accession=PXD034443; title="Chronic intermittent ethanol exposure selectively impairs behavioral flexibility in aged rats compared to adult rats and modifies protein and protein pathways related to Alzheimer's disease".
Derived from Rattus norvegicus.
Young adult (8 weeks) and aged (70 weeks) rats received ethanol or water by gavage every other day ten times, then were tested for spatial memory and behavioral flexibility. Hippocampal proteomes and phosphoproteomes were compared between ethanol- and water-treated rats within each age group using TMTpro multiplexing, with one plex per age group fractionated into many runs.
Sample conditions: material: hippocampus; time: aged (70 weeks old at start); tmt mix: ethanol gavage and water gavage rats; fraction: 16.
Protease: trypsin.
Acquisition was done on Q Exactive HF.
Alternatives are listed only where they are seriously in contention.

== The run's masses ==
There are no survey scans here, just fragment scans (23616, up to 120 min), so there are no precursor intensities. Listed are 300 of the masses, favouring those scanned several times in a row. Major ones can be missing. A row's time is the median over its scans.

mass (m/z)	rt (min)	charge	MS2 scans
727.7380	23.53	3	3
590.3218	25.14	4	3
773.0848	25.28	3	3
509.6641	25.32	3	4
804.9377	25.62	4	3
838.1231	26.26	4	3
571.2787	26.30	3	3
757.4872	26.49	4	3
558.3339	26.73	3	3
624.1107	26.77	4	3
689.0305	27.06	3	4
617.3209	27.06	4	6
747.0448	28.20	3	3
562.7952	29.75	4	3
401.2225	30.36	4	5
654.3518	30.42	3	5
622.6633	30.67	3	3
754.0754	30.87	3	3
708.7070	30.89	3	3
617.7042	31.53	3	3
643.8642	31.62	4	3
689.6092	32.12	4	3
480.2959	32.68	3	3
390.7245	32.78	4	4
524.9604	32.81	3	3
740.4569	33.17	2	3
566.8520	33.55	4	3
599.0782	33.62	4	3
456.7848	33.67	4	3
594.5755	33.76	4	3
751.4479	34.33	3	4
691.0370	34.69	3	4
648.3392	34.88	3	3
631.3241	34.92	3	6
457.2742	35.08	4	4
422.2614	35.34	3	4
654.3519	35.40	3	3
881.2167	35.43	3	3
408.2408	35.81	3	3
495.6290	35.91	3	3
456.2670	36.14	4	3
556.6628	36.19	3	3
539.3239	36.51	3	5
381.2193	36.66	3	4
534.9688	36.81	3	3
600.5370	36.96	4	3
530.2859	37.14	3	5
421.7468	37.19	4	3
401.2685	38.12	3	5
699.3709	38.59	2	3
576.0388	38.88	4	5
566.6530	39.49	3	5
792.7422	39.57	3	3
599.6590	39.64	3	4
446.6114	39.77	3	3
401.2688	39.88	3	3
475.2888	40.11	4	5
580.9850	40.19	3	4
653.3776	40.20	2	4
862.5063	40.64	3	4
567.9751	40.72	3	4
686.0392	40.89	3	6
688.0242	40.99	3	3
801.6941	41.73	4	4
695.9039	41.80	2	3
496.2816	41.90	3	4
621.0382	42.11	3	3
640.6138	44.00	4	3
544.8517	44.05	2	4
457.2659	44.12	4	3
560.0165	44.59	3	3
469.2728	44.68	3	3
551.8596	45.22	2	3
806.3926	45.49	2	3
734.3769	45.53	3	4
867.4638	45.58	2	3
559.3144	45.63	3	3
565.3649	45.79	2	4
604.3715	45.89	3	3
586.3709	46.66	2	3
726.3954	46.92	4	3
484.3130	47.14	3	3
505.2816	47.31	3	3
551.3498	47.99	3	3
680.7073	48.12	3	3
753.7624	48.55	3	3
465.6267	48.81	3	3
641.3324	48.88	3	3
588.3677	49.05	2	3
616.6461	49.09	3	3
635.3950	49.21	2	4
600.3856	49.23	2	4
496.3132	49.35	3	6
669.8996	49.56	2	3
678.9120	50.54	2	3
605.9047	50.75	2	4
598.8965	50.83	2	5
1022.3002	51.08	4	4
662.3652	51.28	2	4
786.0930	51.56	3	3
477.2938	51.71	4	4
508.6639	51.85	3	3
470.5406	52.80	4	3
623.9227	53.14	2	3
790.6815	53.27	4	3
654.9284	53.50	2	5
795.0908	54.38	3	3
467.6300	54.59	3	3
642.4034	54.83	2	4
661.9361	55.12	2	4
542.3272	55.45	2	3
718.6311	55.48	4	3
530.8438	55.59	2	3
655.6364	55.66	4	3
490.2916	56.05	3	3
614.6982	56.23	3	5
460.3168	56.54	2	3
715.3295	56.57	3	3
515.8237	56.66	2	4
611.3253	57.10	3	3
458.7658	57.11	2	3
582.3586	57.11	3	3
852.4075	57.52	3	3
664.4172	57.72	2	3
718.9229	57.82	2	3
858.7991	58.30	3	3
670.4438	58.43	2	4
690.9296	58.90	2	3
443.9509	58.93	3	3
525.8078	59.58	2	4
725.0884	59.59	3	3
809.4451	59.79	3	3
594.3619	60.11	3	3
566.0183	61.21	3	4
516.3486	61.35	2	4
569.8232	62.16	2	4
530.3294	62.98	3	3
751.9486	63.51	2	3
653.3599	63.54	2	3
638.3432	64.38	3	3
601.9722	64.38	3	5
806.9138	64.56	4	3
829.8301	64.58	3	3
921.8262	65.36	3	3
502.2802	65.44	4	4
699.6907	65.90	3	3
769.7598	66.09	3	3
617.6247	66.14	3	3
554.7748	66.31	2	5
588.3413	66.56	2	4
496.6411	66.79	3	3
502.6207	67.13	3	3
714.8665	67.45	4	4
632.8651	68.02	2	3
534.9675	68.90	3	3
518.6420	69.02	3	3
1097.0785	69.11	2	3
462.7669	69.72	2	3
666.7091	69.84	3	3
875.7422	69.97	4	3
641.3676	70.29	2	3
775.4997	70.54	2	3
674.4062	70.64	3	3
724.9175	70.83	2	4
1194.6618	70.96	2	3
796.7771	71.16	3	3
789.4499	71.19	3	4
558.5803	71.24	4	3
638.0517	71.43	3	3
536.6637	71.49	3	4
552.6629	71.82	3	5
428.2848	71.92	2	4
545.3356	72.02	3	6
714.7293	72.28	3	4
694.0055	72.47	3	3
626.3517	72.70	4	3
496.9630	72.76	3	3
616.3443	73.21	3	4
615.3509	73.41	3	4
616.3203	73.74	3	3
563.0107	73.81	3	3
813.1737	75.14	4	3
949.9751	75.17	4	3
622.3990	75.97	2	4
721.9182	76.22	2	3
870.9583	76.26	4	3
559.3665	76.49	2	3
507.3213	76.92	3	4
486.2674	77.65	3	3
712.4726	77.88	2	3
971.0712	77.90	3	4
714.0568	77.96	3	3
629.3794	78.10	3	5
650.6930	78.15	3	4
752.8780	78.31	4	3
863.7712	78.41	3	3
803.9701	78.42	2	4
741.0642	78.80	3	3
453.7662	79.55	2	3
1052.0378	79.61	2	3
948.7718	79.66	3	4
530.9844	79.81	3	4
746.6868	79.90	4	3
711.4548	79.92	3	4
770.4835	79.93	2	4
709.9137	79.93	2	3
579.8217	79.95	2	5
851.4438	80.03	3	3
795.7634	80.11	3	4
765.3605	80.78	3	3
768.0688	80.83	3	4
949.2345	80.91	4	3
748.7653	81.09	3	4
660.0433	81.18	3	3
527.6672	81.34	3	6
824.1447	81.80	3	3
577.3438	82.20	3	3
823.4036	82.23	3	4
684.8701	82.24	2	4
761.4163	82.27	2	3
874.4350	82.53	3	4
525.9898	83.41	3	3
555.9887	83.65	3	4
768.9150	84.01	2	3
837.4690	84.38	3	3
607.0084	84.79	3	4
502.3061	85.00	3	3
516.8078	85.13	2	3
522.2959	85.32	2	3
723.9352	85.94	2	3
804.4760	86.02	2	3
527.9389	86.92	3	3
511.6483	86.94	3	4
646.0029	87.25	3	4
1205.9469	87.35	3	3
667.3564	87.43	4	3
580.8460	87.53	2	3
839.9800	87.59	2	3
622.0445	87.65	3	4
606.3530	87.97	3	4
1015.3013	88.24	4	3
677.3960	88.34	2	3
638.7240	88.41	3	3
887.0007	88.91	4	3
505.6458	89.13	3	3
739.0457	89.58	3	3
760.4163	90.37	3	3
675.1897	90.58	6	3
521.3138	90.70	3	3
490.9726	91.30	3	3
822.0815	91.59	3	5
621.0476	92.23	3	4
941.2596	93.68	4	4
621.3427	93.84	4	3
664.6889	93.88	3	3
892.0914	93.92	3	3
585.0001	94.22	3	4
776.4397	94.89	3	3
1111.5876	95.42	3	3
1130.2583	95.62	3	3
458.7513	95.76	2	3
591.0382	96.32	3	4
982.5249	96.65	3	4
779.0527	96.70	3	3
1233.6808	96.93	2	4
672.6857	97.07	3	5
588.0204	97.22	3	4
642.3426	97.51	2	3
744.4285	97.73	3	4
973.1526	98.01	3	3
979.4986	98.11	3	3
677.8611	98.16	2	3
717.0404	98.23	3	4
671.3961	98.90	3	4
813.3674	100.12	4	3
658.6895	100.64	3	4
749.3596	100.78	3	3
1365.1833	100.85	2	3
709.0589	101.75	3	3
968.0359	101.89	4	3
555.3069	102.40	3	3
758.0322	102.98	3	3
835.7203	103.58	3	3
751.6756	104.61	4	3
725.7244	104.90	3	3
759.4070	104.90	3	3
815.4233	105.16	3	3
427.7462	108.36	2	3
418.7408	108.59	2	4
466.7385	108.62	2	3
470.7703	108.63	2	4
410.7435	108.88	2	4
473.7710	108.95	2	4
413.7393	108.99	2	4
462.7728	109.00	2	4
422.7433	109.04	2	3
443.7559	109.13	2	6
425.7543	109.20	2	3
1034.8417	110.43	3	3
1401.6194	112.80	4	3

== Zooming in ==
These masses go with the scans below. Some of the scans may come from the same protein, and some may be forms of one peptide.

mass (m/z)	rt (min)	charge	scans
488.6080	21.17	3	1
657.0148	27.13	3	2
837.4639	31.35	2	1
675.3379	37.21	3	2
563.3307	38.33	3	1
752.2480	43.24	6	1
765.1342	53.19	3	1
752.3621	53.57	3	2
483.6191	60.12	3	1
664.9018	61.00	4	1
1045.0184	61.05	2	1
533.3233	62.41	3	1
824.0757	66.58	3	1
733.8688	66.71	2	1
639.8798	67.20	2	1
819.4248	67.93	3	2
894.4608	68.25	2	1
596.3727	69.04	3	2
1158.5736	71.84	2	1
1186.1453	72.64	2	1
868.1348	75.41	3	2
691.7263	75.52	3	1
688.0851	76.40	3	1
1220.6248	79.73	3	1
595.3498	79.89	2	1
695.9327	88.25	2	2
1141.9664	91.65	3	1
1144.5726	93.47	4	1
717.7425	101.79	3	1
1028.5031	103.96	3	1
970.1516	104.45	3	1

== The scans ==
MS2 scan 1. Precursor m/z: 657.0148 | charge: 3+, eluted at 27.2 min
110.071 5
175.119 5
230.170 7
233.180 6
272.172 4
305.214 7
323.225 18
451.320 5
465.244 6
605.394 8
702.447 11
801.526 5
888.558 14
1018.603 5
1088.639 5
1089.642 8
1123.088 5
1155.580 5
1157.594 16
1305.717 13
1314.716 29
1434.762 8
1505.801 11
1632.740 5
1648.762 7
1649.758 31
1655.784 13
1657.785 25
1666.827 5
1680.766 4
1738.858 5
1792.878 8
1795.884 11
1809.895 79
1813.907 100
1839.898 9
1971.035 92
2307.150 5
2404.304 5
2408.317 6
Annotated peaks: 175.119 y1 +R, 272.172 y2 +P, 801.526 y4 +PK(+304.21), 888.558 y5 +S, 1088.639 y7 +AE, 465.244 b1 +(+304.21)-C(+57.02), 305.214 tag ion
Match: (+304.21)-C(+57.02)AESEAESPK(+304.21)PR 90%
Source protein: Type II inositol 1,4,5-trisphosphate 5-phosphatase (Inpp5b, D4A2N2)

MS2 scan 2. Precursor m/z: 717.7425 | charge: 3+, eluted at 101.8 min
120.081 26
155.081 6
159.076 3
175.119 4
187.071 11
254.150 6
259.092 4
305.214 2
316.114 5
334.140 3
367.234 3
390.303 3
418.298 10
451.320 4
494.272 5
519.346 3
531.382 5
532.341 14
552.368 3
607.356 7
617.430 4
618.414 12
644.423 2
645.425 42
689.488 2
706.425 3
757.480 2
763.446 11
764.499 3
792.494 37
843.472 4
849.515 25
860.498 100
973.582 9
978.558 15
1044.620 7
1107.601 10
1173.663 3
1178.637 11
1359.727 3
Annotated peaks: 175.119 y1 +R, 494.272 y4 +FTA, 607.356 y5 +L, 706.425 y6 +V, 763.446 y7 +G, 860.498 y8 +P, 973.582 y9 +L, 1044.620 y10 +A, 1173.663 y11 +E, 1359.727 y13 +GE, 418.298 b1 +(+304.21)-I, 532.341 b2 +N, 645.425 b3 +L, 792.494 b4 +F, 849.515 b5 +G, 978.558 b6 +E, 1107.601 b7 +E, 1178.637 b8 +A, 843.472 y8-NH3, 390.303 a1, 617.430 a3, 764.499 a4, 155.081 internal PG, 159.076 internal GE-CO, 187.071 internal GE, 254.150 internal PGV, 259.092 internal EE, 316.114 internal GEE, 334.140 internal FGE, 367.234 internal LPGV, 120.081 imm F, 305.214 tag ion
Match: (+304.21)-INLFGEEALPGVLFTAR 99%
Source protein: G-protein coupled receptor 161 (Gpr161, F1M5Q2)

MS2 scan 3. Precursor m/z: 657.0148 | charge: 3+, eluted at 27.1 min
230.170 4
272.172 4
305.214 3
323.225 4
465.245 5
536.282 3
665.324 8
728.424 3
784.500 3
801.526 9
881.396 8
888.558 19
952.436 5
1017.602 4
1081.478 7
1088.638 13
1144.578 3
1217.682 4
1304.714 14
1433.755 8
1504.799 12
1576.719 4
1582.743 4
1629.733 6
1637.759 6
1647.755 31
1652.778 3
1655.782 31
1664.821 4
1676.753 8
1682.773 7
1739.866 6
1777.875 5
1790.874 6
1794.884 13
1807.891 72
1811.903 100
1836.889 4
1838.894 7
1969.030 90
Same precursor as scan 1 and at about the same time. Recurring here: scan 1's b1, y2, y4, y5 and y7.
Annotated peaks: 272.172 y2 +PR, 801.526 y4 +PK(+304.21), 888.558 y5 +S, 1017.602 y6 +E, 1088.638 y7 +A, 1217.682 y8 +E, 1304.714 y9 +S, 1433.755 y10 +E, 1504.799 y11 +A, 465.245 b1 +(+304.21)-C(+57.02), 536.282 b2 +A, 665.324 b3 +E, 881.396 b5 +SE, 952.436 b6 +A, 1081.478 b7 +E, 784.500 y4-NH3, 1969.030 prec, 305.214 tag ion
Match: (+304.21)-C(+57.02)AESEAESPK(+304.21)PR 99%
Source protein: Type II inositol 1,4,5-trisphosphate 5-phosphatase (Inpp5b, D4A2N2)

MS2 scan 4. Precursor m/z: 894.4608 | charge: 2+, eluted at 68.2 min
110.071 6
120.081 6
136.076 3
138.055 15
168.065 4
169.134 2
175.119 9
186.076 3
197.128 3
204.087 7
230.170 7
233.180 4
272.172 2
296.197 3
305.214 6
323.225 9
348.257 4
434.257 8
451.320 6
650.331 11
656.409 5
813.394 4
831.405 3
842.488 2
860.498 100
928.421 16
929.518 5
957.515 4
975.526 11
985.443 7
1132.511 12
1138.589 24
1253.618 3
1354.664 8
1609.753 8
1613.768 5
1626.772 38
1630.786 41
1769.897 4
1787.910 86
Annotated peaks: 175.119 y1 +R, 656.409 y6, 860.498 y8 +GF, 975.526 y9 +N(+0.98), 1138.589 y10 +Y, 1253.618 y11 +D, 1354.664 y12 +T, 434.257 b1 +(+304.21)-E, 650.331 b3 +TD, 813.394 b4 +Y, 928.421 b5 +N(+0.98), 985.443 b6 +G, 1132.511 b7 +F, 842.488 y8-H2O, 957.515 y9-H2O, 1787.910 prec, 169.134 internal PV-CO, 197.128 internal PV, 296.197 internal PVV, 120.081 imm F, 136.076 imm Y, 305.214 tag ion
Match: (+304.21)-ETDYN(+0.98)GFPVVVSR 99%
Source protein: H(+)/Cl(-) exchange transporter 4 (Clcn4, P51794)

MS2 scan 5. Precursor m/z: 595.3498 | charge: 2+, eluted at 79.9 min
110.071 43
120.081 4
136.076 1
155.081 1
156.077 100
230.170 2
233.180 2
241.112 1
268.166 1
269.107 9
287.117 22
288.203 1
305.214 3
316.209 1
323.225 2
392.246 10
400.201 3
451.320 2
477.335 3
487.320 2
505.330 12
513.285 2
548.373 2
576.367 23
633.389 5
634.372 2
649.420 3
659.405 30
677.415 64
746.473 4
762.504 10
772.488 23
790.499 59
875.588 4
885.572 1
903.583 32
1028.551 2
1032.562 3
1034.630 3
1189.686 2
Annotated peaks: 156.077 y1 +H, 287.117 y2 +M, 400.201 y3 +L, 513.285 y4 +L, 392.246 b1 +(+304.21)-S, 505.330 b2 +I, 576.367 b3 +A, 677.415 b4 +T, 790.499 b5 +L, 903.583 b6 +L, 1034.630 b7 +M, 269.107 y2-H2O, 487.320 b2-H2O, 659.405 b4-H2O, 772.488 b5-H2O, 885.572 b6-H2O, 477.335 a2, 548.373 a3, 649.420 a4, 762.504 a5, 875.588 a6, 1189.686 prec, 110.071 imm H, 305.214 tag ion
Match: (+304.21)-SIATLLMH 99%
Source protein: 5'-AMP-activated protein kinase catalytic subunit alpha-2 (Prkaa2, Q09137)

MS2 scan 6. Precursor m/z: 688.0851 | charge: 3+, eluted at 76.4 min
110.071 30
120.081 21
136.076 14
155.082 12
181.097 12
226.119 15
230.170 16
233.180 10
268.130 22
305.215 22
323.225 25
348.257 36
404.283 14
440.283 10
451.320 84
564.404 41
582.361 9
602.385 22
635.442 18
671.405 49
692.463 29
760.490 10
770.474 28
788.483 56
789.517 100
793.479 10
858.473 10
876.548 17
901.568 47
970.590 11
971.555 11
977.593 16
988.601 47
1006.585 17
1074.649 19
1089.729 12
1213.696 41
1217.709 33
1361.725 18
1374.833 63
Annotated peaks: 451.320 y1 +K(+304.21), 564.404 y2 +L, 635.442 y3 +A, 692.463 y4 +G, 789.517 y5 +P, 876.548 y6 +S, 977.593 y7 +T, 1074.649 y8 +P, 602.385 b3 +(+304.21)-PSI, 788.483 b5 +SV, 901.568 b6 +I, 988.601 b7 +S, 671.405 b4-H2O, 770.474 b5-H2O, 970.590 b7-H2O, 760.490 a5, 155.082 internal PG, 226.119 internal PGA, 305.215 tag ion
Match: (+304.21)-PSISVISPTSPGALK(+304.21) 99%
Source protein: Regulating synaptic membrane exocytosis protein 1 (Rims1, Q9JIR4)

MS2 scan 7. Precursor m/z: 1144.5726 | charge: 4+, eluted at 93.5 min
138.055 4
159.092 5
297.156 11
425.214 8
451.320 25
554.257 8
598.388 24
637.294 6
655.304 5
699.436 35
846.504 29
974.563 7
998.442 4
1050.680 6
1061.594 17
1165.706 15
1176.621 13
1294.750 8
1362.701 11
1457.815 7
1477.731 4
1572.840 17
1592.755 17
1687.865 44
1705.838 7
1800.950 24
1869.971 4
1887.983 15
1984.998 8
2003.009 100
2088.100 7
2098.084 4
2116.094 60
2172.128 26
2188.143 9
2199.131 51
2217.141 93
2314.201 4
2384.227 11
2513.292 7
Annotated peaks: 451.320 y1 +K(+304.21), 598.388 y2 +F, 699.436 y3 +T, 846.504 y4 +F, 974.563 y5 +Q, 1061.594 y6 +S, 1176.621 y7 +D, 1362.701 y8 +W, 1477.731 y9 +D, 1050.680 b4, 1165.706 b5 +D, 1294.750 b6 +E, 1457.815 b7 +Y, 1572.840 b8 +D, 1687.865 b9 +D, 1800.950 b10 +L, 1887.983 b11 +S, 2003.009 b12 +D, 2116.094 b13 +L, 2217.141 b14 +T, 2314.201 b15 +P, 2513.292 b17 +AQ, 1869.971 b11-H2O, 1984.998 b12-H2O, 2098.084 b13-H2O, 2199.131 b14-H2O, 2088.100 a13, 297.156 internal PAQ, 425.214 internal PAQQ, 554.257 internal PAQQE, 655.304 internal PAQQET, 159.092 imm W
Match: (+304.21)-EALK(+304.21)DEYDDLSDLTPAQQETLNDWDSQFTFK(+304.21) 99%
Source protein: Membrane-associated progesterone receptor component 1 (Pgrmc1, P70580)

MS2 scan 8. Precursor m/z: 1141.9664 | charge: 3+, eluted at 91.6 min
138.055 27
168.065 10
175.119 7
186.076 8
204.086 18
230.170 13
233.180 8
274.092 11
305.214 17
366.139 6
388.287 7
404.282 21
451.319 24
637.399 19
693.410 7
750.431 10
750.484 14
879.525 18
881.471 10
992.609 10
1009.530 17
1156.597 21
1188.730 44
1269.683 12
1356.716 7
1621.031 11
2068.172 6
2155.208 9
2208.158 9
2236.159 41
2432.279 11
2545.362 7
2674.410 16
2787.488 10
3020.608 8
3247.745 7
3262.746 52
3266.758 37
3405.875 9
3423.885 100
Annotated peaks: 451.319 y1 +K(+304.21), 637.399 y2 +W, 750.484 y3 +L, 879.525 y4 +E, 992.609 y5 +I, 1188.730 y7 +PV, 1621.031 y8 +K(+304.21), 2068.172 y12, 2155.208 y13 +S, 3020.608 y21, 404.282 b1 +(+304.21)-V, 693.410 b4 +STT, 750.431 b5 +G, 881.471 b6 +M, 1009.530 b7 +Q, 1156.597 b8 +F, 1269.683 b9 +L, 1356.716 b10 +S, 2236.159 b15, 2432.279 b17 +PV, 2545.362 b18 +I, 2674.410 b19 +E, 2787.488 b20 +L, 2208.158 a15, 3423.885 prec, 305.214 tag ion
Match: (+304.21)-VSTTGMQFLSGC(+57.02)TEK(+304.21)PVIELWK(+304.21) 99%
Source protein: PTB-containing, cubilin and LRP1-interacting protein (Pid1, Q7TPA0)

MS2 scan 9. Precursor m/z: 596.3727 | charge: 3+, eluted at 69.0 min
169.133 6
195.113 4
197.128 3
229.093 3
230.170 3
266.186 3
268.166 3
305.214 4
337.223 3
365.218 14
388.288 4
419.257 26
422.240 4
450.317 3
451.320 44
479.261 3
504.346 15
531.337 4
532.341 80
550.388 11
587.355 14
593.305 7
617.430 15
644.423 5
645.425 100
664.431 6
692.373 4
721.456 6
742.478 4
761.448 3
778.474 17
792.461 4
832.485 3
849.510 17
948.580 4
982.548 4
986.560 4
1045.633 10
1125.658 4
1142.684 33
Annotated peaks: 451.320 y1 +K(+304.21), 550.388 y2 +V, 664.431 y3 +N, 721.456 y4 +G, 778.474 y5 +G, 849.510 y6 +A, 948.580 y7 +V, 1045.633 y8 +P, 1142.684 y9 +P, 419.257 b1 +(+304.21)-N, 532.341 b2 +L, 645.425 b3 +I, 742.478 b4 +P, 761.448 y5-NH3, 832.485 y6-NH3, 1125.658 y9-NH3, 504.346 a2, 617.430 a3, 169.133 internal PV-CO, 195.113 internal PP, 197.128 internal PV, 229.093 internal GGN, 268.166 internal PVA, 365.218 internal PPVA, 422.240 internal PPVAG, 479.261 internal PPVAGG, 305.214 tag ion
Match: (+304.21)-NLIPPVAGGNVK(+304.21) 99%
Source protein: Plexin-A4 (Plxna4, D3ZES7)

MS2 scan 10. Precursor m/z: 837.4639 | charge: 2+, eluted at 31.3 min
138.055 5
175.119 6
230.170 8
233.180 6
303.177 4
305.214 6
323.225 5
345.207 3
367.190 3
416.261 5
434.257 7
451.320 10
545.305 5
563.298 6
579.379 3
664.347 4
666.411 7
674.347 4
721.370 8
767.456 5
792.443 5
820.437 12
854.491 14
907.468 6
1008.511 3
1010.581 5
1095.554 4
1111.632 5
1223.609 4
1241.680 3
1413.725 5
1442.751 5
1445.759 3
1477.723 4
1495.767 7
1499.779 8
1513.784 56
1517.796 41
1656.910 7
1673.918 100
Annotated peaks: 451.320 y1 +K(+304.21), 579.379 y2 +Q, 666.411 y3 +S, 767.456 y4 +T, 854.491 y5 +S, 1010.581 y7 +GV, 1111.632 y8 +T, 434.257 b1 +(+304.21)-E, 563.298 b2 +E, 664.347 b3 +T, 721.370 b4 +G, 820.437 b5 +V, 907.468 b6 +S, 1008.511 b7 +T, 1095.554 b8 +S, 1223.609 b9 +Q, 792.443 a5, 1673.918 prec, 305.214 tag ion
Match: (+304.21)-EETGVSTSQK(+304.21) 99%
Source protein: Mitochondrial import inner membrane translocase subunit Tim21 (Timm21, Q5U2X7)

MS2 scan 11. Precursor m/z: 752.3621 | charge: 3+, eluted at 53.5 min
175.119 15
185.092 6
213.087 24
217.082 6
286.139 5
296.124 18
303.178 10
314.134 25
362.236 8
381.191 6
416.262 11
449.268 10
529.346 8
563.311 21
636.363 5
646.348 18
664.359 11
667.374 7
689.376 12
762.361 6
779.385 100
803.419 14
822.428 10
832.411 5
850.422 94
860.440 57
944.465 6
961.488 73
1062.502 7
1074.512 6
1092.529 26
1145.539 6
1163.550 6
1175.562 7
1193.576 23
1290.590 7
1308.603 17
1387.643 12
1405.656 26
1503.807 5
Annotated peaks: 175.119 y1 +R, 303.178 y2 +Q, 416.262 y3 +L, 529.346 y4 +L, 689.376 y5 +C(+57.02), 803.419 y6 +N, 860.440 y7 +G, 961.488 y8 +T, 1092.529 y9 +M, 1193.576 y10 +T, 1308.603 y11 +D, 1405.656 y12 +P, 362.236 b1 +(+304.21)-G, 449.268 b2 +S, 563.311 b3 +N, 664.359 b4 +T, 779.385 b5 +D, 850.422 b6 +A, 1062.502 b8 +PD, 1163.550 b9 +T, 944.465 y8-NH3, 1074.512 y9-H2O, 1175.562 y10-H2O, 1290.590 y11-H2O, 1387.643 y12-H2O, 646.348 b4-H2O, 762.361 b5-NH3, 832.411 b6-H2O, 1145.539 b9-H2O, 636.363 a4, 822.428 a6, 185.092 internal PD-CO, 213.087 internal PD, 217.082 internal TD, 296.124 internal PDT-H2O, 314.134 internal PDT
Match: (+304.21)-GSNTDAPDTMTGNC(+57.02)LLQR 99%
Source protein: Ankyrin repeat and FYVE domain containing 1 (Ankfy1, A0A8I5Y6Q8)

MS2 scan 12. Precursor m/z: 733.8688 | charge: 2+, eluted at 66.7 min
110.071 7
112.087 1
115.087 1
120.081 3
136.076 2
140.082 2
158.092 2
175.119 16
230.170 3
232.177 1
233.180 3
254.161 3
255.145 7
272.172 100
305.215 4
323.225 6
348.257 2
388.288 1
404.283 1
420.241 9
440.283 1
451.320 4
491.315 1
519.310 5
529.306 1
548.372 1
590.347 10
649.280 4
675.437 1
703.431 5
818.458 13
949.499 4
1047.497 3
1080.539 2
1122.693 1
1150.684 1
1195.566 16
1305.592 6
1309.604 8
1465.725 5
Annotated peaks: 175.119 y1 +R, 272.172 y2 +P, 649.280 y5 +MMD, 1047.497 y9, 420.241 b1 +(+304.21)-D, 519.310 b2 +V, 590.347 b3 +A, 703.431 b4 +I, 818.458 b5 +D, 949.499 b6 +M, 1080.539 b7 +M, 1195.566 b8 +D, 158.092 y1-NH3, 254.161 y2-H2O, 255.145 y2-NH3, 491.315 a2, 675.437 a4, 112.087 imm R-NH3, 305.215 tag ion
Match: (+304.21)-DVAIDMMDPR 99%
Source protein: Syntaxin-5 (Stx5, Q08851)

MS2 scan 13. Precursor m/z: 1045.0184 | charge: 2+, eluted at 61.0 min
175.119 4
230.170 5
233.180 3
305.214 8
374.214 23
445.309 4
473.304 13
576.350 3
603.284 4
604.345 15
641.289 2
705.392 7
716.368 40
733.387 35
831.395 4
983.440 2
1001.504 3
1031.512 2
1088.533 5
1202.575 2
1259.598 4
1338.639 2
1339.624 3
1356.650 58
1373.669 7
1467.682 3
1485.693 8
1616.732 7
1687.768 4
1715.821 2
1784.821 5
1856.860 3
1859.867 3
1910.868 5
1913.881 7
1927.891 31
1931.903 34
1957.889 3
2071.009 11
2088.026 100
Annotated peaks: 175.119 y1 +R, 374.214 y4 +AAG, 603.284 y7 +GGD, 716.368 y8 +L, 831.395 y9 +D, 1031.512 y11 +SL, 1088.533 y12 +G, 1202.575 y13 +N, 1259.598 y14 +G, 1356.650 y15 +P, 1485.693 y16 +E, 1616.732 y17 +M, 1687.768 y18 +A, 473.304 b2 +(+304.21)-PA, 604.345 b3 +M, 733.387 b4 +E, 1001.504 b7 +PGN, 1373.669 b11, 1715.821 b15, 1338.639 y15-H2O, 1339.624 y15-NH3, 1467.682 y16-H2O, 445.309 a2, 576.350 a3, 705.392 a4, 305.214 tag ion
Match: (+304.21)-PAMEPGNGSLDLGGDAAGR 99%
Source protein: Heterogeneous nuclear ribonucleoprotein U (Hnrnpu, Q6IMY8)

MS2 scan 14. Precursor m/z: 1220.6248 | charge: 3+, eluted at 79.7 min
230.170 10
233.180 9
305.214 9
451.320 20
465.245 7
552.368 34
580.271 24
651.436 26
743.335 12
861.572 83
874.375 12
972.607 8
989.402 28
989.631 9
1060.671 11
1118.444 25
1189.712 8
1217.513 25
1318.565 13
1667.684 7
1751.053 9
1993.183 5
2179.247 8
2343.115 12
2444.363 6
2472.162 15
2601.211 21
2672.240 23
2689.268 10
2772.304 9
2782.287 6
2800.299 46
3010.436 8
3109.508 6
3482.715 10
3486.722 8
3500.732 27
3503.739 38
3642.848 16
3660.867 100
Annotated peaks: 451.320 y1 +K(+304.21), 552.368 y2 +T, 651.436 y3 +V, 861.572 y5 +PI, 989.631 y6 +Q, 1060.671 y7 +A, 1189.712 y8 +E, 1751.053 y10 +K(+304.21)E, 1993.183 y12 +LE, 2179.247 y14 +GE, 465.245 b1 +(+304.21)-C(+57.02), 580.271 b2 +D, 743.335 b3 +Y, 874.375 b4 +M, 989.402 b5 +D, 1118.444 b6 +E, 1217.513 b7 +V, 1318.565 b8 +T, 1667.684 b11 +YGE, 972.607 y6-NH3, 2782.287 b18-NH3, 305.214 tag ion
Match: (+304.21)-C(+57.02)DYMDEVTYGELEK(+304.21)EEAQPIVTK(+304.21) 99%
Source protein: Heterogeneous nuclear ribonucleoprotein U-like protein 2 (Hnrnpul2, A6HZV0)

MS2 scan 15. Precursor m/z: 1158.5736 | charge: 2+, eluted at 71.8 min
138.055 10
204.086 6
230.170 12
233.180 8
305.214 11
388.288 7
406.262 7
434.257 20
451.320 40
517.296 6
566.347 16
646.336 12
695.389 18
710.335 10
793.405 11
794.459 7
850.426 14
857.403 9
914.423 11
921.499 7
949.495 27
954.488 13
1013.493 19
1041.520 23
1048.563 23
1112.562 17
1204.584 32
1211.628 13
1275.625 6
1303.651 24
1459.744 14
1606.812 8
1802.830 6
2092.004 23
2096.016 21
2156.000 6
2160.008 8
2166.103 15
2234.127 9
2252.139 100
Annotated peaks: 451.320 y1 +K(+304.21), 566.347 y2 +D, 695.389 y3 +E, 794.459 y4 +V, 954.488 y5 +C(+57.02), 1041.520 y6 +S, 1204.584 y7 +Y, 1303.651 y8 +V, 1459.744 y10 +GV, 1606.812 y11 +F, 434.257 b1 +(+304.21)-E, 710.335 b3 +M(+15.99)E, 857.403 b4 +F, 914.423 b5 +G, 1013.493 b6 +V, 1112.562 b7 +V, 1275.625 b8 +Y, 517.296 b2-CH4SO, 646.336 b3-CH4SO, 793.405 b4-CH4SO, 850.426 b5-CH4SO, 949.495 b6-CH4SO, 1048.563 b7-CH4SO, 1211.628 b8-CH4SO, 406.262 a1, 305.214 tag ion
Match: (+304.21)-EM(+15.99)EFGVVYSC(+57.02)VEDK(+304.21) 99%
Source protein: Inositol monophosphatase 1 (Impa1, P97697)

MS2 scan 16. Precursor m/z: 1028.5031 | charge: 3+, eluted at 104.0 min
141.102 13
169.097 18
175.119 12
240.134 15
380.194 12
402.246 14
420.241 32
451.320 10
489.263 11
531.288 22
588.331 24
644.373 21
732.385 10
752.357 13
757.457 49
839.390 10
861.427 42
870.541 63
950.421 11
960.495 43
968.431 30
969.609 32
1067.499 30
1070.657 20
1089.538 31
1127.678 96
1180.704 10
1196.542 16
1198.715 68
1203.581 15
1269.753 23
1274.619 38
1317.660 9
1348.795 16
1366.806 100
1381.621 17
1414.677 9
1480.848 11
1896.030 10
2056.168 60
Annotated peaks: none made
Match: unidentified

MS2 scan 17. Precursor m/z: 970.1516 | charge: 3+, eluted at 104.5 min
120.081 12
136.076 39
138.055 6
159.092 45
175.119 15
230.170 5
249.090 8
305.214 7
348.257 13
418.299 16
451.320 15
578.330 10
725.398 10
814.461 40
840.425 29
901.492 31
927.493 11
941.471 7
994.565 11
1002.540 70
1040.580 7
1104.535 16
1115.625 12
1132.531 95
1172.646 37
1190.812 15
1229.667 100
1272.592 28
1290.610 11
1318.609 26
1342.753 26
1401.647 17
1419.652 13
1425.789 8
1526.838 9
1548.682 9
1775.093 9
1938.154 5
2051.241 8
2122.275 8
Annotated peaks: 175.119 y1 +R, 814.461 y7, 901.492 y8 +S, 1002.540 y9 +T, 1115.625 y10 +I, 1172.646 y11 +G, 1229.667 y12 +G, 1342.753 y13 +I, 418.299 b1 +(+304.21)-I, 578.330 b2 +C(+57.02), 725.398 b3 +F, 840.425 b4 +D, 1132.531 b6 +EY, 1318.609 b7 +W, 1419.652 b8 +T, 1425.789 y14-CH4SO, 1526.838 y15-CH4SO, 1401.647 b8-H2O, 1548.682 b9-H2O, 1104.535 a6, 1290.610 a7, 249.090 internal TM(+15.99), 120.081 imm F, 136.076 imm Y, 159.092 imm W, 305.214 tag ion
Match: (+304.21)-IC(+57.02)FDEYWTM(+15.99)IGGITSPMANLIR 99%
Source protein: Protein S100-A16 (S100a16, A6J6N9)

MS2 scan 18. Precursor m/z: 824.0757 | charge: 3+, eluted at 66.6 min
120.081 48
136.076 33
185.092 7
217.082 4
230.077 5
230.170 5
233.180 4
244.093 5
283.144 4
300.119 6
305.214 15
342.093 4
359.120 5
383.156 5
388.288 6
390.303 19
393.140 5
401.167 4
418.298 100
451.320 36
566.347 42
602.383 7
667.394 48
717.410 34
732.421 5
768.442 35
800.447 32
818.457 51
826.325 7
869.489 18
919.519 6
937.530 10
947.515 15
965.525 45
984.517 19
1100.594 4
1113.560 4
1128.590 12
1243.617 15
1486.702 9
Annotated peaks: 451.320 y1 +K(+304.21), 566.347 y2 +D, 667.394 y3 +T, 768.442 y4 +T, 869.489 y5 +T, 984.517 y6 +D, 1113.560 y7 +E, 418.298 b1 +(+304.21)-I, 602.383 b3 +PS, 717.410 b4 +D, 818.457 b5 +T, 965.525 b6 +F, 1128.590 b7 +Y, 1243.617 b8 +D, 1486.702 b10 +NE, 800.447 b5-H2O, 947.515 b6-H2O, 390.303 a1, 937.530 a6, 1100.594 a7, 185.092 internal PS, 217.082 internal DT, 230.077 internal DN, 244.093 internal NE, 300.119 internal PSD, 359.120 internal DNE, 393.140 internal YDN, 401.167 internal PSDT, 120.081 imm F, 136.076 imm Y, 305.214 tag ion
Match: (+304.21)-IPSDTFYDNEDTTTDK(+304.21) 99%
Source protein: Dystroglycan 1 (Dag1, F1M8K0)

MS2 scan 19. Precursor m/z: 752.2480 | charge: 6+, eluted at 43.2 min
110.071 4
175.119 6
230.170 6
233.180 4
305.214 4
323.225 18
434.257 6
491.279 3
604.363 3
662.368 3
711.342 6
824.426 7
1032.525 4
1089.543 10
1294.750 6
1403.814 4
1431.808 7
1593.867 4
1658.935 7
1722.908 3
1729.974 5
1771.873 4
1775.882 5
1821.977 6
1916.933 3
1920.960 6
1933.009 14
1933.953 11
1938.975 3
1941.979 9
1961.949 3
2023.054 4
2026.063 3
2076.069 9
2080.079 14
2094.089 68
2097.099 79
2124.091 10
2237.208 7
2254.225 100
Annotated peaks: none made
Match: unassigned

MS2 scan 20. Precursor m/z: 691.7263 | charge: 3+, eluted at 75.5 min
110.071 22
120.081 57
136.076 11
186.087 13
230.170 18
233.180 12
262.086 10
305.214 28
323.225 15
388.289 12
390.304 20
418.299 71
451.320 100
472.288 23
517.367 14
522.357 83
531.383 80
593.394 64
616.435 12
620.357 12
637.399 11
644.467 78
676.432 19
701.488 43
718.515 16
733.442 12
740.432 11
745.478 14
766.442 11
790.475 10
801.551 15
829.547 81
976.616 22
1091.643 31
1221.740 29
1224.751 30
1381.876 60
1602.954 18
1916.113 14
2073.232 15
Annotated peaks: 451.320 y1 +K(+304.21), 522.357 y2 +A, 593.394 y3 +A, 740.432 y4 +M(+15.99), 418.299 b1 +(+304.21)-I, 531.383 b2 +I, 644.467 b3 +L, 701.488 b4 +G, 829.547 b5 +Q, 976.616 b6 +F, 1091.643 b7 +D, 676.432 y4-CH4SO, 790.475 y5-CH4SO, 390.304 a1, 801.551 a5, 186.087 internal GQ, 262.086 internal NM(+15.99), 120.081 imm F, 305.214 tag ion
Match: (+304.21)-IILGQFDQNM(+15.99)AAK(+304.21) 99%
Source protein: Gamma-aminobutyric acid type B receptor subunit 2 (Gabbr2, O88871)

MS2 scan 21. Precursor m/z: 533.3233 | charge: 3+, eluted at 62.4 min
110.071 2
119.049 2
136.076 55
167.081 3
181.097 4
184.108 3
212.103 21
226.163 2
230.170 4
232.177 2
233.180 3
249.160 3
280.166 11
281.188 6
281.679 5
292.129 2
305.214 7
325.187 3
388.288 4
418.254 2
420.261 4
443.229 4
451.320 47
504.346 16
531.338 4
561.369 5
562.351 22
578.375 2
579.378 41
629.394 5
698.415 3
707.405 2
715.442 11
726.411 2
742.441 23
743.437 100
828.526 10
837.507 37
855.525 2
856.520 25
Annotated peaks: 451.320 y1 +K(+304.21), 226.163 y1++, 579.378 y2 +Q, 742.441 y3 +Y, 855.525 y4 +L, 629.394 b3 +(+304.21)-NLP, 743.437 b4 +N, 856.520 b5 +L, 561.369 y2-H2O, 562.351 y2-NH3, 281.679 y2-NH3++, 726.411 b4-NH3, 504.346 a2, 715.442 a4, 828.526 a5, 184.108 internal PN-CO, 212.103 internal PN, 292.129 internal YQ, 325.187 internal LPN, 136.076 imm Y, 305.214 tag ion
Match: (+304.21)-NLPNLYQK(+304.21) 99%
Source protein: Stress-induced-phosphoprotein 1 (Stip1, O35814)

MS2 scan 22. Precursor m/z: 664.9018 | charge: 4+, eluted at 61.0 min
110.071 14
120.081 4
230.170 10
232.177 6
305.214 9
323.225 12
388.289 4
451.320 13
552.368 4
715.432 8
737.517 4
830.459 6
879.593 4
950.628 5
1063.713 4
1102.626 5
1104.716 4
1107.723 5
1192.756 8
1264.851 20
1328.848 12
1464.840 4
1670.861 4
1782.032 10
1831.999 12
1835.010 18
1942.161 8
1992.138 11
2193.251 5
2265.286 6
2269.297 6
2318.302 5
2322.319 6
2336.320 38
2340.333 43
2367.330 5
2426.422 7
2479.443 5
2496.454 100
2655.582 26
Annotated peaks: 451.320 y1 +K(+304.21), 552.368 y2 +T, 715.432 y3 +Y, 830.459 y4 +D, 1464.840 y7 +AMK(+304.21), 737.517 b1 +(+304.21)-K(+304.21), 879.593 b3 +AA, 950.628 b4 +A, 1063.713 b5 +L, 1192.756 b6 +E, 1942.161 b10, 1831.999 y11-NH3, 305.214 tag ion
Match: (+304.21)-K(+304.21)AAALEAMK(+304.21)DYTK(+304.21) 99%
Source protein: Stress-induced-phosphoprotein 1 (Stip1, O35814)

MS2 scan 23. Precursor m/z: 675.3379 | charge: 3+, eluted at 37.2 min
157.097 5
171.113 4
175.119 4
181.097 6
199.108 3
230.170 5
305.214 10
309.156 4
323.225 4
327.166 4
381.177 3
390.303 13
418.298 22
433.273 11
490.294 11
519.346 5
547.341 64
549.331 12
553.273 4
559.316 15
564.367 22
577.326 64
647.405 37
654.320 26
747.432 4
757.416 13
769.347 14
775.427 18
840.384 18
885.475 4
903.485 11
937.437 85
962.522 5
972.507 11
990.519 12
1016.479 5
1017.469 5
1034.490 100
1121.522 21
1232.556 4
Annotated peaks: 175.119 y1 +R, 553.273 y5, 654.320 y6 +T, 769.347 y7 +D, 840.384 y8 +A, 937.437 y9 +P, 1034.490 y10 +P, 1121.522 y11 +S, 433.273 b1 +(+304.21)-Q, 490.294 b2 +G, 577.326 b3 +S, 775.427 b5 +PT, 903.485 b6 +Q, 990.519 b7 +S, 1016.479 y10-H2O, 1017.469 y10-NH3, 1232.556 y12-NH3, 559.316 b3-H2O, 757.416 b5-H2O, 885.475 b6-H2O, 972.507 b7-H2O, 549.331 a3, 747.432 a5, 962.522 a7, 171.113 internal PT-CO, 181.097 internal PT-H2O, 199.108 internal PT, 309.156 internal PTQ-H2O, 327.166 internal PTQ, 381.177 internal PPAD, 305.214 tag ion
Match: (+304.21)-QGSPTQSPPADTSFGSR 99%
Source protein: Regulating synaptic membrane exocytosis protein 1 (Rims1, Q9JIR4)

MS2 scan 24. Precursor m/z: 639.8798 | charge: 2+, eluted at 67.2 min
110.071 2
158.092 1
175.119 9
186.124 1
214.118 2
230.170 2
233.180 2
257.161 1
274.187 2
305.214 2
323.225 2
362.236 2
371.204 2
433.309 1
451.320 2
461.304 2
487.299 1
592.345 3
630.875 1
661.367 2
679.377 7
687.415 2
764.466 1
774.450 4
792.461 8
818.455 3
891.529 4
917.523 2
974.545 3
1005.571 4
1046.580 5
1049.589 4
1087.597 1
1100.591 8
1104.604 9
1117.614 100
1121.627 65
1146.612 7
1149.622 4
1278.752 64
Annotated peaks: 175.119 y1 +R, 274.187 y2 +V, 487.299 y4 +VN, 687.415 y6 +SL, 818.455 y7 +M, 917.523 y8 +V, 362.236 b1 +(+304.21)-G, 461.304 b2 +V, 592.345 b3 +M, 679.377 b4 +S, 792.461 b5 +L, 891.529 b6 +V, 1005.571 b7 +N, 158.092 y1-NH3, 257.161 y2-NH3, 371.204 y3-NH3, 661.367 b4-H2O, 774.450 b5-H2O, 433.309 a2, 764.466 a5, 630.875 prec-H2O++, 1278.752 prec, 305.214 tag ion
Match: (+304.21)-GVMSLVNVR 99%
Source protein: Ankyrin repeat and FYVE domain containing 1 (Ankfy1, A0A8I5Y6Q8)

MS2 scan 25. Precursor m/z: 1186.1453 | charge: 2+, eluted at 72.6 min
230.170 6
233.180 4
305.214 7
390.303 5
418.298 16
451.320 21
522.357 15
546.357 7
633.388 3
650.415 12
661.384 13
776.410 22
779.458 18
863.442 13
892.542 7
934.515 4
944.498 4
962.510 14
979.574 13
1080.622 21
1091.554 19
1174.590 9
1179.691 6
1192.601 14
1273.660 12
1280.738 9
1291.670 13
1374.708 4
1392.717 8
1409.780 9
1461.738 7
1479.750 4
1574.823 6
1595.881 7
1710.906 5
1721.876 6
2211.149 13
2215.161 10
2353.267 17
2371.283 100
Annotated peaks: 451.320 y1 +K(+304.21), 522.357 y2 +A, 650.415 y3 +Q, 779.458 y4 +E, 892.542 y5 +I, 979.574 y6 +S, 1080.622 y7 +T, 1179.691 y8 +V, 1280.738 y9 +T, 1409.780 y10 +E, 1595.881 y12 +SV, 1710.906 y13 +D, 418.298 b1 +(+304.21)-L, 546.357 b2 +Q, 661.384 b3 +D, 776.410 b4 +D, 863.442 b5 +S, 962.510 b6 +V, 1091.554 b7 +E, 1192.601 b8 +T, 1291.670 b9 +V, 1392.717 b10 +T, 1479.750 b11 +S, 1721.876 b13 +IE, 944.498 b6-H2O, 1174.590 b8-H2O, 1273.660 b9-H2O, 1374.708 b10-H2O, 1461.738 b11-H2O, 1574.823 b12-H2O, 390.303 a1, 633.388 a3, 934.515 a6, 2371.283 prec, 305.214 tag ion
Match: (+304.21)-LQDDSVETVTSIEQAK(+304.21) 99%
Source protein: Protein farnesyltransferase subunit beta (Fntb, Q02293)

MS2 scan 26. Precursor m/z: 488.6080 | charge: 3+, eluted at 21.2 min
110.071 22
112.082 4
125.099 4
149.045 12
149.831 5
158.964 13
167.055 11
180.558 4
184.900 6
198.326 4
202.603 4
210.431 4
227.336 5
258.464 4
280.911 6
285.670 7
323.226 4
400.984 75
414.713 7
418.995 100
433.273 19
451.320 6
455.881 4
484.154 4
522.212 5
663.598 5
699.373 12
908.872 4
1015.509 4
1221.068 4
Annotated peaks: 451.320 y1 +K(+304.21), 433.273 b1 +(+304.21)-Q, 285.670 b2++ +H, 699.373 b3 +E, 414.713 b4++ +E, 110.071 imm H
Match: (+304.21)-QHEEANK(+304.21) 80%
Source protein: PC4 and SFRS1-interacting protein (Psip1, Q812D1), if the peptide is right

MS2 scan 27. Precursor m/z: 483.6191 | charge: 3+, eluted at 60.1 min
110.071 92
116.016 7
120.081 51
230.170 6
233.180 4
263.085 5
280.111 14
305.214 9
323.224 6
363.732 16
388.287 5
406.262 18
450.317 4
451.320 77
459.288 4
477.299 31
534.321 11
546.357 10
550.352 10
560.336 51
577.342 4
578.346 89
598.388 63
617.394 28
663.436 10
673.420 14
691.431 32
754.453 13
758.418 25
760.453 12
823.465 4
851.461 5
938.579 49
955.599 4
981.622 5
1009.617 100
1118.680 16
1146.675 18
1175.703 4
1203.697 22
Annotated peaks: 451.320 y1 +K(+304.21), 598.388 y2 +F, 758.418 y3 +C(+57.02), 406.262 b1 +(+304.21)-T, 477.299 b2 +A, 578.346 b3 +T, 691.431 b4 +L, 851.461 b5 +C(+57.02), 459.288 b2-H2O, 560.336 b3-H2O, 673.420 b4-H2O, 550.352 a3, 663.436 a4, 823.465 a5, 120.081 imm F, 305.214 tag ion
Match: (+304.21)-TATLC(+57.02)FK(+304.21) 99%
Source protein: A-kinase anchoring protein 5 (Akap5, A0ABK0M644)

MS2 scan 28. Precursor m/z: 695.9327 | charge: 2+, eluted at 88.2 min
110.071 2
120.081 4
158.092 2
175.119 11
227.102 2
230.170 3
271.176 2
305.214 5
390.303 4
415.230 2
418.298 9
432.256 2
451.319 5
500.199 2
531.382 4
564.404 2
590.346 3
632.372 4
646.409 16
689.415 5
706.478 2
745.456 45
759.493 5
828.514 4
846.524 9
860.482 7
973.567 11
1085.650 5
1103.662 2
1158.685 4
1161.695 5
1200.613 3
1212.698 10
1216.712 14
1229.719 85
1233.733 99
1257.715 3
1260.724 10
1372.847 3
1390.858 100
Annotated peaks: 175.119 y1 +R, 432.256 y4 +GSL, 632.372 y6 +SI, 745.456 y7 +I, 860.482 y8 +D, 973.567 y9 +I, 418.298 b1 +(+304.21)-L, 531.382 b2 +I, 646.409 b3 +D, 759.493 b4 +I, 846.524 b5 +S, 1103.662 b8 +IGS, 158.092 y1-NH3, 271.176 y2-NH3, 415.230 y4-NH3, 828.514 b5-H2O, 1085.650 b8-H2O, 390.303 a1, 1390.858 prec, 305.214 tag ion
Match: (+304.21)-LIDISIGSLR 99%
Source protein: Kinase suppressor of ras 1 (Ksr1, A0A8I6AAT0)

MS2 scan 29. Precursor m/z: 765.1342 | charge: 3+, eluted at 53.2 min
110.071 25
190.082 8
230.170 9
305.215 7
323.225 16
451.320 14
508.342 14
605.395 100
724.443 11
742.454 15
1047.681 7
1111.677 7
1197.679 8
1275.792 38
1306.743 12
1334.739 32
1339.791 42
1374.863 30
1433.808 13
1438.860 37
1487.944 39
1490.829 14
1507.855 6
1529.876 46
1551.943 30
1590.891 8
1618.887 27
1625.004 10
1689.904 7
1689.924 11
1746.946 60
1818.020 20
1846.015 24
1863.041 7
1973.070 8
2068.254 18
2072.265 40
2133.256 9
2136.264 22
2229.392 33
Annotated peaks: 451.320 y1 +K(+304.21), 508.342 y2 +G, 605.395 y3 +P, 742.454 y4 +H, 1111.677 b4, 1339.791 b6 +ID, 1438.860 b7 +V, 1551.943 b8 +L, 724.443 y4-H2O, 1047.681 b4-CH4SO, 1275.792 b6-CH4SO, 1374.863 b7-CH4SO, 1487.944 b8-CH4SO, 1625.004 b9-CH4SO, 110.071 imm H, 305.215 tag ion
Match: (+304.21)-K(+304.21)QM(+15.99)VIDVLHPGK(+304.21) 98%
Source protein: Small ribosomal subunit protein eS24 (Rps24, P62850)

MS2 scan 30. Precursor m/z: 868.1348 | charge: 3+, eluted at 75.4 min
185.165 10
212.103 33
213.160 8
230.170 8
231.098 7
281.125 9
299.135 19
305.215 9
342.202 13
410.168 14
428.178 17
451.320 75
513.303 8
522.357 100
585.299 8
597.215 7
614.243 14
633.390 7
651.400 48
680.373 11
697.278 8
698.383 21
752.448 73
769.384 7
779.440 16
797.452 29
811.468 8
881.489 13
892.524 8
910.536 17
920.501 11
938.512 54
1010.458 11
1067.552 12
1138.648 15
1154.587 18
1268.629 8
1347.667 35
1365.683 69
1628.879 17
Annotated peaks: 451.320 y1 +K(+304.21), 522.357 y2 +A, 651.400 y3 +E, 752.448 y4 +T, 881.489 y5 +E, 938.512 y6 +G, 1067.552 y7 +E, 1154.587 y8 +S, 1268.629 y9 +N, 1365.683 y10 +P, 213.160 b2 +LV, 698.383 b8, 797.452 b9 +V, 910.536 b10 +L, 1138.648 b12 +LD, 633.390 y3-H2O, 920.501 y6-H2O, 1347.667 y10-H2O, 680.373 b8-H2O, 779.440 b9-H2O, 892.524 b10-H2O, 185.165 a2, 212.103 internal PN, 231.098 internal ET, 281.125 internal PNS-H2O, 299.135 internal PNS, 342.202 internal LLD, 428.178 internal PNSE, 614.243 internal PNSEGE, 305.215 tag ion
Match: LVGQGATAVLLDVPNSEGETEAK(+304.21) 99%
Source protein: 3-hydroxyacyl-CoA dehydrogenase type-2 (Hsd17b10, O70351)

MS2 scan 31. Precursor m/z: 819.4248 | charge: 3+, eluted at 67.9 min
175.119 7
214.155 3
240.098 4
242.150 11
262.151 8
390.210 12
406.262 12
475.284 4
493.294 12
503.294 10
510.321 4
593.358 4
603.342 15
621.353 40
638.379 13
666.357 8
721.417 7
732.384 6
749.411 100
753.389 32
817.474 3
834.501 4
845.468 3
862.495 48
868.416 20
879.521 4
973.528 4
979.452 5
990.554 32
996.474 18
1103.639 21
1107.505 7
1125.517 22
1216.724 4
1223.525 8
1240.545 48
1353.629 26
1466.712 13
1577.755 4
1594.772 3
Annotated peaks: 175.119 y1 +R, 262.151 y2 +S, 390.210 y3 +Q, 503.294 y4 +I, 666.357 y5 +Y, 753.389 y6 +S, 868.416 y7 +D, 996.474 y8 +Q, 1125.517 y9 +E, 1240.545 y10 +D, 1353.629 y11 +I, 1466.712 y12 +L, 1594.772 y13 +Q, 406.262 b1 +(+304.21)-T, 493.294 b2 +S, 621.353 b3 +Q, 749.411 b4 +Q, 862.495 b5 +L, 990.554 b6 +Q, 1103.639 b7 +L, 1216.724 b8 +I, 979.452 y8-NH3, 1107.505 y9-H2O, 1223.525 y10-NH3, 1577.755 y13-NH3, 475.284 b2-H2O, 603.342 b3-H2O, 732.384 b4-NH3, 845.468 b5-NH3, 973.528 b6-NH3, 593.358 a3, 721.417 a4, 834.501 a5, 214.155 internal QL-CO, 242.150 internal QL
Match: (+304.21)-TSQQLQLIDEQDSYIQSR 99%
Source protein: Syntaxin-5 (Stx5, Q08851)

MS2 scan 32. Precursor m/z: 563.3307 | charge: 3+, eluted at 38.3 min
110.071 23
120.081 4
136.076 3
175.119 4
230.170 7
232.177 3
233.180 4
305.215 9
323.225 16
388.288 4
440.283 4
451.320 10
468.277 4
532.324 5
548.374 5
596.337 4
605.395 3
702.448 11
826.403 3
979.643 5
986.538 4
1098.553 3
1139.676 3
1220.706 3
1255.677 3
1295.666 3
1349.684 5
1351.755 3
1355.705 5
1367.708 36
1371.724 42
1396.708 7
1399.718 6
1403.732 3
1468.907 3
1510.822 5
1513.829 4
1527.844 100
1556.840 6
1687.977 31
Annotated peaks: 451.320 y1 +K(+304.21), 548.374 y2 +P, 605.395 y3 +G, 702.448 y4 +P, 1220.706 y8, 468.277 b1 +(+304.21)-Y, 596.337 b2 +Q, 986.538 b5 +FSR, 440.283 a1, 1687.977 prec, 120.081 imm F, 136.076 imm Y, 305.215 tag ion
Match: (+304.21)-YQFSRPGPK(+304.21) 90%
Source protein: FCH and mu domain containing endocytic adaptor 1 (Fcho1, D3ZIM5)

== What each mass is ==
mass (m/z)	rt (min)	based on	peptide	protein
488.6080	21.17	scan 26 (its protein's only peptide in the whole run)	(+304.21)-QHEEANK(+304.21) (uncertain)	Psip1, if the peptide is right (rests on one peptide)
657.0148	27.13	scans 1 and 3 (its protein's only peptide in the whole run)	(+304.21)-C(+57.02)AESEAESPK(+304.21)PR	Inpp5b (rests on one peptide)
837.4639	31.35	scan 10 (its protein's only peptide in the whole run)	(+304.21)-EETGVSTSQK(+304.21)	Timm21 (rests on one peptide)
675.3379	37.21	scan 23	(+304.21)-QGSPTQSPPADTSFGSR	Rims1
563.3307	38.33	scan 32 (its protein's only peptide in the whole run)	(+304.21)-YQFSRPGPK(+304.21)	Fcho1 (rests on one peptide)
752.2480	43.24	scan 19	unknown	-
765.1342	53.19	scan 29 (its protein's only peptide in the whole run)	(+304.21)-K(+304.21)QM(+15.99)VIDVLHPGK(+304.21)	Rps24 (rests on one peptide)
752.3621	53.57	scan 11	(+304.21)-GSNTDAPDTMTGNC(+57.02)LLQR	Ankfy1
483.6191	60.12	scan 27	(+304.21)-TATLC(+57.02)FK(+304.21)	Akap5
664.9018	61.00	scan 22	(+304.21)-K(+304.21)AAALEAMK(+304.21)DYTK(+304.21)	Stip1
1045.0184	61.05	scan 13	(+304.21)-PAMEPGNGSLDLGGDAAGR	Hnrnpu
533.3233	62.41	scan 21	(+304.21)-NLPNLYQK(+304.21)	Stip1
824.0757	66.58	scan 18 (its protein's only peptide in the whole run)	(+304.21)-IPSDTFYDNEDTTTDK(+304.21)	Dag1 (rests on one peptide)
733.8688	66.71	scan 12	(+304.21)-DVAIDMMDPR	Stx5
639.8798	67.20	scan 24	(+304.21)-GVMSLVNVR	Ankfy1
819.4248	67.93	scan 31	(+304.21)-TSQQLQLIDEQDSYIQSR	Stx5
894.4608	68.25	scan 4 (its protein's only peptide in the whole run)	(+304.21)-ETDYN(+0.98)GFPVVVSR	Clcn4 (rests on one peptide)
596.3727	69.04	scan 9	(+304.21)-NLIPPVAGGNVK(+304.21)	Plxna4
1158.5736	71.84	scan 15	(+304.21)-EM(+15.99)EFGVVYSC(+57.02)VEDK(+304.21)	Impa1
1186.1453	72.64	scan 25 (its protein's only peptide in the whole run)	(+304.21)-LQDDSVETVTSIEQAK(+304.21)	Fntb (rests on one peptide)
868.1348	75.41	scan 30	LVGQGATAVLLDVPNSEGETEAK(+304.21)	Hsd17b10
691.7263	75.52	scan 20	(+304.21)-IILGQFDQNM(+15.99)AAK(+304.21)	Gabbr2
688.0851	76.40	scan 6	(+304.21)-PSISVISPTSPGALK(+304.21)	Rims1
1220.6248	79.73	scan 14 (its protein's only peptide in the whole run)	(+304.21)-C(+57.02)DYMDEVTYGELEK(+304.21)EEAQPIVTK(+304.21)	Hnrnpul2 (rests on one peptide)
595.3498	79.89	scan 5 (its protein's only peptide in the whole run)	(+304.21)-SIATLLMH	Prkaa2 (rests on one peptide)
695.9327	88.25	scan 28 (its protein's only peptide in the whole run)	(+304.21)-LIDISIGSLR	Ksr1 (rests on one peptide)
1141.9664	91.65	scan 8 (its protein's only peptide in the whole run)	(+304.21)-VSTTGMQFLSGC(+57.02)TEK(+304.21)PVIELWK(+304.21)	Pid1 (rests on one peptide)
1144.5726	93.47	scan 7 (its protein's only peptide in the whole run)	(+304.21)-EALK(+304.21)DEYDDLSDLTPAQQETLNDWDSQFTFK(+304.21)	Pgrmc1 (rests on one peptide)
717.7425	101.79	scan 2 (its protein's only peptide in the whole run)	(+304.21)-INLFGEEALPGVLFTAR	Gpr161 (rests on one peptide)
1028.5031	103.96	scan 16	unknown	-
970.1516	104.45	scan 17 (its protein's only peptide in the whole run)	(+304.21)-IC(+57.02)FDEYWTM(+15.99)IGGITSPMANLIR	S100a16 (rests on one peptide)

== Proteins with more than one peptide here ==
- Scans 6 and 23: 2 peptides of Regulating synaptic membrane exocytosis protein 1 (Rims1, Q9JIR4). These scans cover residues 736-750 and 1173-1189 of its 1615 residues.
- Scans 11 and 24: 2 peptides of Ankyrin repeat and FYVE domain containing 1 (Ankfy1, A0A8I5Y6Q8). These scans cover residues 167-175 and 457-474 of its 1179 residues.
- Scans 12 and 31: 2 peptides of Syntaxin-5 (Stx5, Q08851). These scans cover residues 242-269 of its 355 residues.
- Scans 21 and 22: 2 peptides of Stress-induced-phosphoprotein 1 (Stip1, O35814). These scans cover residues 129-136 and 434-446 of its 543 residues.